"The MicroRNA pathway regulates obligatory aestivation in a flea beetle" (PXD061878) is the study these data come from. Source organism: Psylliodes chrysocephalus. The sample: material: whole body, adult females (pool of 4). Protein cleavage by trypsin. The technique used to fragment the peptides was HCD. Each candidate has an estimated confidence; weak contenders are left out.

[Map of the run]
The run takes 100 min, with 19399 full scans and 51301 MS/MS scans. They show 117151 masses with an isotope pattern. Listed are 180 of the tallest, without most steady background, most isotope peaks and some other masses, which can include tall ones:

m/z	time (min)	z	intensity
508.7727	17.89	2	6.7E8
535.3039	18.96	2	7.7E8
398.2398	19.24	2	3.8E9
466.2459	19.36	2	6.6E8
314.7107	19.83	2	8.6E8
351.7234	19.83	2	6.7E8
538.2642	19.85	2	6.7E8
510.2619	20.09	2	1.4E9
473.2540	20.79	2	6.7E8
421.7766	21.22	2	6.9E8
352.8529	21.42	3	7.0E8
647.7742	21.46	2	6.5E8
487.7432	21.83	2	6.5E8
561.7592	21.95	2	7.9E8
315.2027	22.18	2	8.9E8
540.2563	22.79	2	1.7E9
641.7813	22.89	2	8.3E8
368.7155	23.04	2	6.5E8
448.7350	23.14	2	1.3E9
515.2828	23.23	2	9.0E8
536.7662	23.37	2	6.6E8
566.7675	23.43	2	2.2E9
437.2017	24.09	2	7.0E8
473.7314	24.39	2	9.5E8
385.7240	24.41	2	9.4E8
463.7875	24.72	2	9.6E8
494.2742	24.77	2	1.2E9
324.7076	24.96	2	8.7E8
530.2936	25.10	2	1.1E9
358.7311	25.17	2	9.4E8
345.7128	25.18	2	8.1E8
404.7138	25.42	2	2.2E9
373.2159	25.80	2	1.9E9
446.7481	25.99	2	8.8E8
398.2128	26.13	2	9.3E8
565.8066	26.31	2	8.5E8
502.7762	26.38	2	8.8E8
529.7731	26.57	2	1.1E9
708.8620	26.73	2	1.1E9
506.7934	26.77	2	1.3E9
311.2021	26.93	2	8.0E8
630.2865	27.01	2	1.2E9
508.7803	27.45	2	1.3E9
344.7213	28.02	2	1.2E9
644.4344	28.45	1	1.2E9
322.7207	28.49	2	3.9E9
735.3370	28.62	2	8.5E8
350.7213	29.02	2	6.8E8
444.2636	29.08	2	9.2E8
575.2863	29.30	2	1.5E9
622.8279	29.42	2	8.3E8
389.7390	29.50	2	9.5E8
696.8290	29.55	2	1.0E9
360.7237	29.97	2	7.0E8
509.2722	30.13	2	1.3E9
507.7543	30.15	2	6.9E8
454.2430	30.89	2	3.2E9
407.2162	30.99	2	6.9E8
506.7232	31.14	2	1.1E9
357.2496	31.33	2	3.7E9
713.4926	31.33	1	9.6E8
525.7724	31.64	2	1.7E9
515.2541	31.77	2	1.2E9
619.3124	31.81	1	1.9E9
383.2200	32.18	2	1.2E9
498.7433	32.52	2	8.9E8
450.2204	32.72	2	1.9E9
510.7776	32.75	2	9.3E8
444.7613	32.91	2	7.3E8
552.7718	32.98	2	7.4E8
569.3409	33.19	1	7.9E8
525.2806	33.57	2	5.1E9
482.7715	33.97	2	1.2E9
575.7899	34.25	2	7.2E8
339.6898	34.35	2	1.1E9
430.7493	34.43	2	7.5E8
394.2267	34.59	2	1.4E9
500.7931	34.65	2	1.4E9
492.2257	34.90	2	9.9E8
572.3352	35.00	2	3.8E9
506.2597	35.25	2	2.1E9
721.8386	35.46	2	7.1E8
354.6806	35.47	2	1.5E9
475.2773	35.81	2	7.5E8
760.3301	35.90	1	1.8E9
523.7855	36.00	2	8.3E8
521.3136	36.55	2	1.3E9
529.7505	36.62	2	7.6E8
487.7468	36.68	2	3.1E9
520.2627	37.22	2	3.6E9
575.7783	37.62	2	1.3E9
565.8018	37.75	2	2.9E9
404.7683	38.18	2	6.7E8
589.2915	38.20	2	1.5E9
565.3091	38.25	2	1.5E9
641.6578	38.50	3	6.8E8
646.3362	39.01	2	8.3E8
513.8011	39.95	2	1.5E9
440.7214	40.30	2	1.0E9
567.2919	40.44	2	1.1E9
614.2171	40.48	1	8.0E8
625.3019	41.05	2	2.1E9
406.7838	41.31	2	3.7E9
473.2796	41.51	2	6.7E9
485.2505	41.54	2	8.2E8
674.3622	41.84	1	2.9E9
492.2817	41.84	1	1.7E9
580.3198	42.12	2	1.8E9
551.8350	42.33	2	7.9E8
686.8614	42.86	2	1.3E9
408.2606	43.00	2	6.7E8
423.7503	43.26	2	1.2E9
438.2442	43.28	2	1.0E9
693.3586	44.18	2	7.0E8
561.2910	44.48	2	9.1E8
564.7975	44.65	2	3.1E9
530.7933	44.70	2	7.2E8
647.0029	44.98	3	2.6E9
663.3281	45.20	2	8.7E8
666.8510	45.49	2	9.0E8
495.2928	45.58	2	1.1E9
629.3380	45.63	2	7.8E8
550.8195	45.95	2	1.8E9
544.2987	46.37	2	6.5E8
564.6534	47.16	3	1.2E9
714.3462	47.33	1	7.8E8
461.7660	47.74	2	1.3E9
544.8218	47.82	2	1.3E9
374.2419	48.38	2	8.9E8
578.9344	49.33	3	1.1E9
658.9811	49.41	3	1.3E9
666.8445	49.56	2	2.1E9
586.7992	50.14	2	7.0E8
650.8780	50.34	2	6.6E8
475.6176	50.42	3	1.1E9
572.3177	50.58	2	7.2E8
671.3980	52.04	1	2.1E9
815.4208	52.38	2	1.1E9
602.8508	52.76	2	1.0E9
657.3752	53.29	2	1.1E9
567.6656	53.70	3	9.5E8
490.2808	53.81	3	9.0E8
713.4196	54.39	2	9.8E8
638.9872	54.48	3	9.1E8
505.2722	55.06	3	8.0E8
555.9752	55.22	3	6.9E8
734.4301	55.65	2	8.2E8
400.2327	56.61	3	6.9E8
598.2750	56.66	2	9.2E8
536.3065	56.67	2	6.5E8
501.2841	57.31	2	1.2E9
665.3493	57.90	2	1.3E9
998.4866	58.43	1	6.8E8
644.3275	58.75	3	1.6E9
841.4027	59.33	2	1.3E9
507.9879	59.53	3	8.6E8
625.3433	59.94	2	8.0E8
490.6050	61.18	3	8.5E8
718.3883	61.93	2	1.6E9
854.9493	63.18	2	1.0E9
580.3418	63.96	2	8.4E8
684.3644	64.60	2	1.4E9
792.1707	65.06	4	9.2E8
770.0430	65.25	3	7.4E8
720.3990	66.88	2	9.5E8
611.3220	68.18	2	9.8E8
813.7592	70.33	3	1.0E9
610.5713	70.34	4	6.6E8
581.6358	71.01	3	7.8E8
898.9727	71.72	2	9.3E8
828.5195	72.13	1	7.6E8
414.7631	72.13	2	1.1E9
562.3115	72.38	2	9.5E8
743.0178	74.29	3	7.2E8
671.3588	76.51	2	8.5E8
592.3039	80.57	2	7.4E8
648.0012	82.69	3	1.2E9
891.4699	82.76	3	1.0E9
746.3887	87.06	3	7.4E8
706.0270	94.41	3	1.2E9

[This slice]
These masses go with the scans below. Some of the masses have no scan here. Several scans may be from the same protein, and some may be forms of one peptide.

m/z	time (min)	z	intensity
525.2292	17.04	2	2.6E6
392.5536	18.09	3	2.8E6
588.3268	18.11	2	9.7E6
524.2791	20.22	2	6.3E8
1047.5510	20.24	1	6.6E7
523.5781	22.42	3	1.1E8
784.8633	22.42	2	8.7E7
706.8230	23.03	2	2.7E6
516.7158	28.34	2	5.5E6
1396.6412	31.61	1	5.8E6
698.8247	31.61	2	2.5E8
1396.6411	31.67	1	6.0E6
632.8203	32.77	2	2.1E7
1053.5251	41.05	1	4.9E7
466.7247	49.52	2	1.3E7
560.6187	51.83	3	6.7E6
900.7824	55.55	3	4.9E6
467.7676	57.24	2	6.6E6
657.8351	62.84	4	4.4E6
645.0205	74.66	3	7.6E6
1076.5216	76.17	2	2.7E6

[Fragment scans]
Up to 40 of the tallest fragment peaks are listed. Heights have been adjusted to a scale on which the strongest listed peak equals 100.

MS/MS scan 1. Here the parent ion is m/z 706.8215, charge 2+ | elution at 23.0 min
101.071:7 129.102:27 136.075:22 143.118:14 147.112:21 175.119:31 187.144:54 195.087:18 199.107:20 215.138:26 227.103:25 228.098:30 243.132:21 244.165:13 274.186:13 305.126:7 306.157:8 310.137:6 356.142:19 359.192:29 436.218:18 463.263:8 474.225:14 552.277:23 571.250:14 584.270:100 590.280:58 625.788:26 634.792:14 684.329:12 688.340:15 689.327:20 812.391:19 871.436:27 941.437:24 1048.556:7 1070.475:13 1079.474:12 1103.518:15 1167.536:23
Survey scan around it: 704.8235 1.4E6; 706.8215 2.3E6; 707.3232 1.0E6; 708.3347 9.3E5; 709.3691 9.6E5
Peak annotations:
mz,ion
129.10,y1-H2O
136.08,imm Y
147.11,y1
228.10,b3-H2O
356.14,int(PEE)
571.25,y4
584.27,y10^2
625.79,y11-H2O^2
634.79,y11^2
684.33,y5
812.39,y7
941.44,y8
1070.48,y9
1167.54,y10
Interpretation: GSTPEEGALNYM[+15.9949]K
Estimated confidence: confident, 99%

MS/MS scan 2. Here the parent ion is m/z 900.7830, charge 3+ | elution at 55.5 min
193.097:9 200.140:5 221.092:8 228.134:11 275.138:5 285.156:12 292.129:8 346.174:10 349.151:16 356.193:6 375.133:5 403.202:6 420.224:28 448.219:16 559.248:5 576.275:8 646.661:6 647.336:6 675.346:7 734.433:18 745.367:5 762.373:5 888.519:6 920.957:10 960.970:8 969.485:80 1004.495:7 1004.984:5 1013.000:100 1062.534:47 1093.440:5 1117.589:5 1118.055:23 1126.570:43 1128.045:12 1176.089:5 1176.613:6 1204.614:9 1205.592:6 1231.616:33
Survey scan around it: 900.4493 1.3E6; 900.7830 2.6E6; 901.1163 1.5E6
Peak annotations:
mz,ion
193.10,a2
200.14,int(VQ-CO)
221.09,b2
228.13,int(VQ)
285.16,int(GVQ)
292.13,b3
349.15,b4
356.19,int(AGVQ)
420.22,a5
448.22,b5
559.25,b6-NH3
576.28,b6
675.35,b7
762.37,b8
920.96,y15^2
960.97,y16-NH3^2
969.49,y16^2
1004.50,y17-NH3^2
1013.00,y17^2
1062.53,y18^2
1118.06,y19-NH3^2
1126.57,y19^2
1176.09,y20^2
1204.61,y21^2
1231.62,y22-NH3^2
Interpretation: GYAGVQVSPPSENTVIGNRPWWER as its M+1 isotope
Estimated confidence: fairly confident, 90%

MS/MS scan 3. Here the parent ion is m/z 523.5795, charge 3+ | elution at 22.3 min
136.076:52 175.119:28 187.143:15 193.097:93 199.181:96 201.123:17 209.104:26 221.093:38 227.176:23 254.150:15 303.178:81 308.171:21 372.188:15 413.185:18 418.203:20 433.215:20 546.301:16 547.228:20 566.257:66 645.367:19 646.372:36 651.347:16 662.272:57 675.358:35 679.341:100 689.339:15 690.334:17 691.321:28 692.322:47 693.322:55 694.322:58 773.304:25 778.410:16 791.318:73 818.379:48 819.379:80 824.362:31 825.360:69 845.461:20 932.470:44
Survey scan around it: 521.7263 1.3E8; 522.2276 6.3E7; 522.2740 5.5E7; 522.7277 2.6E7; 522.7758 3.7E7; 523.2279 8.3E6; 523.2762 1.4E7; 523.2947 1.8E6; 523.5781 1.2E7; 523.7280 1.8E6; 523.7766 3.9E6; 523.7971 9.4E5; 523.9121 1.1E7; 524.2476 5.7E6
Peak annotations:
mz,ion
175.12,y1
209.10,b2
303.18,y2
308.17,b3
418.20,y3
566.26,b5
651.35,a6
662.27,y5
679.34,b6
773.30,y6-H2O
778.41,b7
791.32,y6
Interpretation: AHVEELVEDEDQR
Estimated confidence: confident, 99%

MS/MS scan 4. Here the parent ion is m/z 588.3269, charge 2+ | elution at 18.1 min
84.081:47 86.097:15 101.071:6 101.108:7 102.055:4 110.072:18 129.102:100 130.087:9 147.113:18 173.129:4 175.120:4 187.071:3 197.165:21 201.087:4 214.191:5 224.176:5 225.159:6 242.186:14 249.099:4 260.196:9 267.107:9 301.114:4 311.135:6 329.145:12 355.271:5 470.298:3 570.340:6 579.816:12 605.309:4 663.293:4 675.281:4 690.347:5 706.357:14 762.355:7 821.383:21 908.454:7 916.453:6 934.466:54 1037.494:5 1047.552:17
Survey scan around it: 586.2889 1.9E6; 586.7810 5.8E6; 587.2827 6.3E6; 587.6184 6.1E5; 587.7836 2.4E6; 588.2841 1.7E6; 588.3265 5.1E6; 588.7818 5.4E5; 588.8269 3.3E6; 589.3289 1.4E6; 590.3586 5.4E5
Peak annotations:
mz,ion
84.08,imm K-NH3
86.10,imm L/I
101.07,imm Q
101.11,a1
129.10,y1-H2O
130.09,y1-NH3
147.11,y1
214.19,a2
224.18,b2-H2O
225.16,b2-NH3
242.19,b2
260.20,y2
355.27,b3
470.30,b4
579.82,p-NH3^2
605.31,y5
706.36,y6
821.38,y7
916.45,b8
934.47,y8
1047.55,y9
Interpretation: KIIDTC[+57.0215]GQIK
Estimated confidence: confident, 99%

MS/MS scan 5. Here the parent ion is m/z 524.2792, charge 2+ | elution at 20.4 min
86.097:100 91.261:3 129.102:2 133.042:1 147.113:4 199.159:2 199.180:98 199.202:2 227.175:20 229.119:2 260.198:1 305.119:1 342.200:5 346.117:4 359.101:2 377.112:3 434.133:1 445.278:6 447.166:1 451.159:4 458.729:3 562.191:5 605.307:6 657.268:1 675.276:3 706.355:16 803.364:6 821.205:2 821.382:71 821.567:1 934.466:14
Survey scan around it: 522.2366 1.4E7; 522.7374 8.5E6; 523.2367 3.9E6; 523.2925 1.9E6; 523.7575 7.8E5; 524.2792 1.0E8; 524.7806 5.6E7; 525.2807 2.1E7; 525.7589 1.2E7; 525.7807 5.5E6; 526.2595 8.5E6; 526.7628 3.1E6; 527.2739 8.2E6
Compared with scan 4, the neutral mass is about 128.10 Da lighter. Recurring here: that scan's y1, y2, y5, y6, y7 and y8. Moved by the same mass: that scan's b3 to 227.18 (b2 here), b4 to 342.20 (b3 here).
Peak annotations:
mz,ion
86.10,imm L/I
129.10,y1-H2O
133.04,imm C(cam)
147.11,y1
199.18,a2
227.18,b2
229.12,int(ID)
260.20,y2
342.20,b3
346.12,int(C[+57.0215]GQ)
359.10,int(DTC[+57.0215]-H2O)
377.11,int(DTC[+57.0215])
434.13,int(DTC[+57.0215]G)
445.28,y4
447.17,int(TC[+57.0215]GQ)
458.73,y8-H2O^2
605.31,y5
706.36,y6
803.36,y7-H2O
821.38,y7
934.47,y8
Interpretation: IIDTC[+57.0215]GQIK
Estimated confidence: confident, 99%

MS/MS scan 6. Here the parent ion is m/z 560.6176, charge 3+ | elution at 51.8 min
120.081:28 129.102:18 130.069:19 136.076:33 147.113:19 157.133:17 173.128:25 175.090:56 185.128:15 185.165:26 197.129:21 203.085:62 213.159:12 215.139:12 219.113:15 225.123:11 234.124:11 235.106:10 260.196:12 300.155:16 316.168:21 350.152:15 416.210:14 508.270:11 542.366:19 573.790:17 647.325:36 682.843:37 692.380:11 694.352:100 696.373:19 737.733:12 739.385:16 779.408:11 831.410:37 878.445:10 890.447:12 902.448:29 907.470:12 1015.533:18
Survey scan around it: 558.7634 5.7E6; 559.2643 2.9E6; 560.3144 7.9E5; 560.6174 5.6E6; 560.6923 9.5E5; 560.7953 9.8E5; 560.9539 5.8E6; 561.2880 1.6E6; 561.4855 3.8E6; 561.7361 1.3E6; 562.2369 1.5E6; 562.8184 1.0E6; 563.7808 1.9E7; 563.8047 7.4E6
Peak annotations:
mz,ion
120.08,imm F
136.08,imm Y
157.13,int(AI-CO)
175.09,a2
185.13,int(AI)
203.09,b2
219.11,int(AF)
316.17,b3
350.15,int(AFM)
416.21,y7^2
508.27,y9^2
573.79,y10^2
647.33,y11^2
682.84,y12^2
694.35,y6
739.39,y13^2
831.41,y7
902.45,y8
1015.53,y9
Interpretation: MAIAFMLAHPYGTTR
Estimated confidence: confident, 99%

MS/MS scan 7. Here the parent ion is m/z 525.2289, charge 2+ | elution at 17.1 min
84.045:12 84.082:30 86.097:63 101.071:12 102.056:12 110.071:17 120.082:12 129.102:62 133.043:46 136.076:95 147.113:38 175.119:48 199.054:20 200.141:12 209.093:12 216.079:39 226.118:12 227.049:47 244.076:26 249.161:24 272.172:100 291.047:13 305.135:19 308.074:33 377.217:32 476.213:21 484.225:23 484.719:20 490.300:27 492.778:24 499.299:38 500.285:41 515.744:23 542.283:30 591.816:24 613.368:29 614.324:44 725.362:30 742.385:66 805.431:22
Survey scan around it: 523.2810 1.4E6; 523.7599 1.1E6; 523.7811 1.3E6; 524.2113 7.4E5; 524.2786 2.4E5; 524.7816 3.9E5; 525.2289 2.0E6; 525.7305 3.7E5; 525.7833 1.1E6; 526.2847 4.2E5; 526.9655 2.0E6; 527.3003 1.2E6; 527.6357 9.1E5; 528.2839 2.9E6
Peak annotations:
mz,ion
84.05,imm Q-NH3
86.10,imm L/I
101.07,imm Q
133.04,a1
175.12,y1
244.08,b2-CH4SO
272.17,y2
308.07,b2
499.30,y4
614.32,y5
725.36,y6-NH3
742.39,y6
Interpretation: C[+57.0215]M[+15.9949]QDNLPR
Estimated confidence: confident, 99%

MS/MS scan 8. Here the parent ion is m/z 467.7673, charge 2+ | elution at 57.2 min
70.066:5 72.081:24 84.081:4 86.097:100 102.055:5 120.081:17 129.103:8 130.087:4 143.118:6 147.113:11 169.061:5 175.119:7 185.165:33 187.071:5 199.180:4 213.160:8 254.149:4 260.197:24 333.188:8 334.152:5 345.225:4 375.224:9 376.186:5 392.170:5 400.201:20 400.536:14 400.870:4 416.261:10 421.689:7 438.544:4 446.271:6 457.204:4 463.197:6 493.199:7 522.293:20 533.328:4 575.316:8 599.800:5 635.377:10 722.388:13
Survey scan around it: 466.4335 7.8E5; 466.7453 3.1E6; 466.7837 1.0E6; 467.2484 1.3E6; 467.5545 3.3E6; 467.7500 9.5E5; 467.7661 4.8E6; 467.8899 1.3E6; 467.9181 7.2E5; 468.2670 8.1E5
Peak annotations:
mz,ion
84.08,imm K-NH3
86.10,imm L/I
102.06,a1
120.08,imm F
129.10,y1-H2O
130.09,y1-NH3
147.11,y1
169.06,b2-H2O
187.07,b2
260.20,y2
375.22,y3
376.19,int(LFD)
522.29,y4
635.38,y5
Interpretation: EGLLFDLK
Estimated confidence: confident, 99%

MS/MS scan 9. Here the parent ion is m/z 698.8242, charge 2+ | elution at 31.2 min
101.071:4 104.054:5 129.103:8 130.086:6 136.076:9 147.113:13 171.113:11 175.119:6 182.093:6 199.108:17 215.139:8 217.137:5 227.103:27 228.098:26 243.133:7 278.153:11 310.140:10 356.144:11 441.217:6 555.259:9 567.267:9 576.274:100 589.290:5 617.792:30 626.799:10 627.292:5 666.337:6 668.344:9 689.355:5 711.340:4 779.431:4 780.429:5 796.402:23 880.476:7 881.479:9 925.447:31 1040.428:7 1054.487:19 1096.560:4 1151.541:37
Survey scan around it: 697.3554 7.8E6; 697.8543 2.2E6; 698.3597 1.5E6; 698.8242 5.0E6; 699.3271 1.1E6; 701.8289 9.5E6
Against scan 1, this peptide measures about 15.99 Da lighter. Shared peaks include scan 1's y1. Shifted by that mass: scan 1's y4 to 555.26, y5 to 668.34, y7 to 796.40, y8 to 925.45, y9 to 1054.49.
Peak annotations:
mz,ion
104.05,imm M
129.10,y1-H2O
130.09,y1-NH3
136.08,imm Y
147.11,y1
171.11,int(TP-CO)
199.11,int(TP)
227.10,int(PE)
228.10,b3-H2O
278.15,y2
356.14,int(PEE)
441.22,y3
555.26,y4
567.27,y10-H2O^2
576.27,y10^2
617.79,y11-H2O^2
626.80,y11^2
668.34,y5
796.40,y7
925.45,y8
1054.49,y9
1151.54,y10
Interpretation: GSTPEEGALNYMK
Estimated confidence: confident, 99%

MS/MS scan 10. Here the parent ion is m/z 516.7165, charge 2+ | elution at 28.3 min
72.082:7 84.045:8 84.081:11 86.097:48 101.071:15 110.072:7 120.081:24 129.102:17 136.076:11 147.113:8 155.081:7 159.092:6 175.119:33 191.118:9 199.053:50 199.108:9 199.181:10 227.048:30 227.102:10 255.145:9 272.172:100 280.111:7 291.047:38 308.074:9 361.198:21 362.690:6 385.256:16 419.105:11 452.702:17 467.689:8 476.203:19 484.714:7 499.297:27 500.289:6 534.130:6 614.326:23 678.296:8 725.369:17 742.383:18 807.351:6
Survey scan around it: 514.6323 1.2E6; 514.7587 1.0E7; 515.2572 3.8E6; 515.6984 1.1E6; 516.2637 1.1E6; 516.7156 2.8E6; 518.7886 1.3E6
Against scan 7, the neutral mass is about 17.02 Da lighter. The peaks in common include scan 7's y1, y2, y4, y5 and y6. Moved by the same mass: that scan's b2 to 291.05.
Peak annotations:
mz,ion
84.05,imm Q-NH3
86.10,imm L/I
101.07,imm Q
175.12,y1
227.05,b2-CH4SO
255.15,y2-NH3
272.17,y2
291.05,b2
362.69,y6-H2O^2
385.26,y3
419.11,b3
484.71,p-CH4SO^2
499.30,y4
534.13,b4
614.33,y5
742.38,y6
Interpretation: C[+39.9949]M[+15.9949]QDNLPR
Estimated confidence: fairly confident, 90%

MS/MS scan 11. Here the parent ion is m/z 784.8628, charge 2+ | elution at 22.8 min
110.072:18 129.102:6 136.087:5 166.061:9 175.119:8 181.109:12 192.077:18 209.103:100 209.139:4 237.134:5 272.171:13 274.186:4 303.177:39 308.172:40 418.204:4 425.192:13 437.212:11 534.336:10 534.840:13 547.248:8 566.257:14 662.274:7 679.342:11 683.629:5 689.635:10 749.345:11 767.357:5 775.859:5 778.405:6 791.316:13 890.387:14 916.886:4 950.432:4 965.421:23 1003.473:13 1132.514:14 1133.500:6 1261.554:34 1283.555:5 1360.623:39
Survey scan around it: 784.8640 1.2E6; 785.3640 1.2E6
The same neutral mass as scan 3, at another charge and at about the same time. Shared peaks include scan 3's b5, b6, b7, y1, y2, y3, y5 and y6.
Peak annotations:
mz,ion
110.07,imm H
175.12,y1
181.11,a2
209.10,b2
209.14,int(HV-CO)
237.13,int(HV)
303.18,y2
308.17,b3
418.20,y3
437.21,b4
547.25,y4
566.26,b5
662.27,y5
679.34,b6
749.35,y12^2
775.86,p-H2O^2
778.41,b7
791.32,y6
890.39,y7
1003.47,y8
1132.51,y9
1261.55,y10
1360.62,y11
Interpretation: AHVEELVEDEDQR
Estimated confidence: confident, 99%

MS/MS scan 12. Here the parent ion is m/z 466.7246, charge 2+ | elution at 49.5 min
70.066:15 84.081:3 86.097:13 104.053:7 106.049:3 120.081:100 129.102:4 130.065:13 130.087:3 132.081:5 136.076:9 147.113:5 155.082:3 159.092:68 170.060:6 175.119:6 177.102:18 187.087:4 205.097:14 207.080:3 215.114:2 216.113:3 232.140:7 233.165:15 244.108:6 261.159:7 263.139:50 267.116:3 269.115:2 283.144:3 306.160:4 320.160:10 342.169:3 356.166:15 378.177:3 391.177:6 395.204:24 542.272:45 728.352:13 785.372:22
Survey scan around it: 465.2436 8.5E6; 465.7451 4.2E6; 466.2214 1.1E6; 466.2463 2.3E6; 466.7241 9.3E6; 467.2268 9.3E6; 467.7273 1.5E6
Peak annotations:
mz,ion
120.08,imm F
136.08,imm Y
159.09,imm W
175.12,y1
177.10,a2
187.09,b2-H2O
205.10,b2
215.11,y2-NH3
216.11,int(GW-CO)
232.14,y2
244.11,int(GW)
356.17,y5-NH3^2
378.18,y3-NH3
391.18,b3
395.20,y3
542.27,y4
728.35,y5
785.37,y6
Interpretation: FGWFYGR
Estimated confidence: confident, 99%

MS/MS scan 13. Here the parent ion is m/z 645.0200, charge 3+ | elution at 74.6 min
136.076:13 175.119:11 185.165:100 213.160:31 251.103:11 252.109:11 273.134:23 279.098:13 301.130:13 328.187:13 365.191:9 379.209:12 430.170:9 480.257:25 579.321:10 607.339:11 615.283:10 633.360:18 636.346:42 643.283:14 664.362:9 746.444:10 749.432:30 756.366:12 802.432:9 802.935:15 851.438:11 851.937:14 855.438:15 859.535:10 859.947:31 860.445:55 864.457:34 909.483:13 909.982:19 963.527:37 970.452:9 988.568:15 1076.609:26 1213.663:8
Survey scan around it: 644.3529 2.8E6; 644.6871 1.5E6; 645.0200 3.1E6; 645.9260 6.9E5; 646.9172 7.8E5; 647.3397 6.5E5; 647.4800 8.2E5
Peak annotations:
mz,ion
136.08,imm Y
175.12,y1
185.17,a2
213.16,b2
251.10,int(DY-CO)
252.11,int(NH)
279.10,int(DY)
328.19,b3
365.19,int(LNH)
379.21,y3
480.26,y4
579.32,y5
607.34,y11^2
636.35,y6
664.36,y12^2
749.43,y7
802.43,y14^2
802.94,y14^2 isotope
851.44,y15-NH3^2
851.94,y15-NH3^2 isotope
855.44,b7
859.95,y15^2
860.45,y15^2 isotope
864.46,y8
909.48,y16^2
909.98,y16^2 isotope
963.53,y9
1076.61,y10
1213.66,y11
Interpretation: IVDYLNHLVDLGVTGFR as its M+2 isotope
Estimated confidence: confident, 99%

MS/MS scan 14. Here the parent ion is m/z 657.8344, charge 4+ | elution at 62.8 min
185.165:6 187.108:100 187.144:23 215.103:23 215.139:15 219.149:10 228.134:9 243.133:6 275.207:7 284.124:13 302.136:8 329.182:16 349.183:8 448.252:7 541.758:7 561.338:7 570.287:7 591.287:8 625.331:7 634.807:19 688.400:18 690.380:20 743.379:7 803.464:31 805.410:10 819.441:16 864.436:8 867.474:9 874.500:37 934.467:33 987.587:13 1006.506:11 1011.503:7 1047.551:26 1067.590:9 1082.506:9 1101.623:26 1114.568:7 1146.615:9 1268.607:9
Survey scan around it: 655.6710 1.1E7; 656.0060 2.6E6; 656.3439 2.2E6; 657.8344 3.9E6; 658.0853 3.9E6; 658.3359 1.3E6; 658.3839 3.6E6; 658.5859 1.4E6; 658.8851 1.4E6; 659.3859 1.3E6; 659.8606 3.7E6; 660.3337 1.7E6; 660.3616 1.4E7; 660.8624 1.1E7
Peak annotations:
mz,ion
187.11,a2
215.10,b2
275.21,y2
284.12,b3-H2O
302.14,b3
688.40,y7
743.38,y20^3
805.41,y22^3
819.44,y8
934.47,y9
1047.55,y10
1114.57,y20^2
1146.62,y11
Interpretation: DVSVGGRPFYFQEVIDMGGEAVKK
Estimated confidence: fairly confident, 90%

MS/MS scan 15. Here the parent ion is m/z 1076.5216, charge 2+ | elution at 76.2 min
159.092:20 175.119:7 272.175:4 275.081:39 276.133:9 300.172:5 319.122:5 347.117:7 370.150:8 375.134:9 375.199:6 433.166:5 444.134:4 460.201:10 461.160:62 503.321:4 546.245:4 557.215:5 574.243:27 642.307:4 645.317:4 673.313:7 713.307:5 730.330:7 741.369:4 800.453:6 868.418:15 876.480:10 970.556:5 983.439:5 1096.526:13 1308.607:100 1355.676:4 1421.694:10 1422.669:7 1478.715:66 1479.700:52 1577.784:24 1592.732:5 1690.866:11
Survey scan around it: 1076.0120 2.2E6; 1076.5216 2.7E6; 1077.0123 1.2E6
Peak annotations:
mz,ion
159.09,imm W
175.12,y1
272.18,int(WL-CO)
275.08,b2
300.17,int(WL)
319.12,int(C[+57.0215]W-CO)
347.12,int(C[+57.0215]W)
433.17,a3
444.13,b3-NH3
460.20,int(C[+57.0215]WL)
461.16,b3
546.25,a4
557.22,b4-NH3
574.24,b4
645.32,a5
673.31,b5
713.31,b6-NH3
730.33,b6
868.42,y7
983.44,y8
1096.53,y9
1308.61,y11
1421.69,y12
1478.72,y13
1577.78,y14
1690.87,y15
Interpretation: NC[+57.0215]WLVGLPDLDQSSEYVR as its M+1 isotope
Estimated confidence: fairly confident, 90%

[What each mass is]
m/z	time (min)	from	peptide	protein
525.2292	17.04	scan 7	C[+57.0215]M[+15.9949]QDNLPR	Uncharacterized protein (A0A9P0G516)
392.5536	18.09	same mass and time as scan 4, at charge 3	KIIDTC[+57.0215]GQIK	Uncharacterized protein (A0A9P0G516)
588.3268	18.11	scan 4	KIIDTC[+57.0215]GQIK	Uncharacterized protein (A0A9P0G516)
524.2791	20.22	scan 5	IIDTC[+57.0215]GQIK	Uncharacterized protein (A0A9P0G516)
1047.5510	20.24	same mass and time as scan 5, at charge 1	IIDTC[+57.0215]GQIK	Uncharacterized protein (A0A9P0G516)
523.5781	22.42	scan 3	AHVEELVEDEDQR	Uncharacterized protein (A0A9P0G516)
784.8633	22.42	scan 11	AHVEELVEDEDQR	Uncharacterized protein (A0A9P0G516)
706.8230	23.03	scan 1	GSTPEEGALNYM[+15.9949]K	Uncharacterized protein (A0A9P0G516)
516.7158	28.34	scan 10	C[+39.9949]M[+15.9949]QDNLPR	Uncharacterized protein (A0A9P0G516)
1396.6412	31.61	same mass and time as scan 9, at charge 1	GSTPEEGALNYMK	Uncharacterized protein (A0A9P0G516)
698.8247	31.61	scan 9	GSTPEEGALNYMK	Uncharacterized protein (A0A9P0G516)
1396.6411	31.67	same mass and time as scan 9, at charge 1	GSTPEEGALNYMK	Uncharacterized protein (A0A9P0G516)
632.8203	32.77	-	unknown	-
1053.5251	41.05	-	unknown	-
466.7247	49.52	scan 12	FGWFYGR	Uncharacterized protein (A0A9P0D9Q1)
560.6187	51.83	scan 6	MAIAFMLAHPYGTTR	Alpha-amylase (A0A9P0GIJ6)
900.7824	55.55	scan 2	GYAGVQVSPPSENTVIGNRPWWER as its M+1 isotope	Alpha-amylase (A0A9P0GIJ6)
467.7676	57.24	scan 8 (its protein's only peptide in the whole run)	EGLLFDLK	SURF1-like protein (A0A9P0CSB8) (rests on one peptide)
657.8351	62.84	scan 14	DVSVGGRPFYFQEVIDMGGEAVKK	Alpha-amylase (A0A9P0GIJ6)
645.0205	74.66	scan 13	IVDYLNHLVDLGVTGFR as its M+2 isotope	Alpha-amylase (A0A9P0GIJ6)
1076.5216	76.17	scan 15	NC[+57.0215]WLVGLPDLDQSSEYVR as its M+1 isotope	Alpha-amylase (A0A9P0GIJ6)

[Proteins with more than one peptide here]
- Scans 1, 3, 4, 5, 7, 9, 10 and 11: 5 peptides of Uncharacterized protein (PSYICH_LOCUS1980, A0A9P0G516). These scans cover residues 86-98 and 100-130 of its 137 residues.
- Scans 2, 6, 13, 14 and 15: 5 peptides of Alpha-amylase (PSYICH_LOCUS12704, A0A9P0GIJ6). These scans cover residues 55-78, 166-183, 186-202, 223-246 and 320-334 of its 478 residues.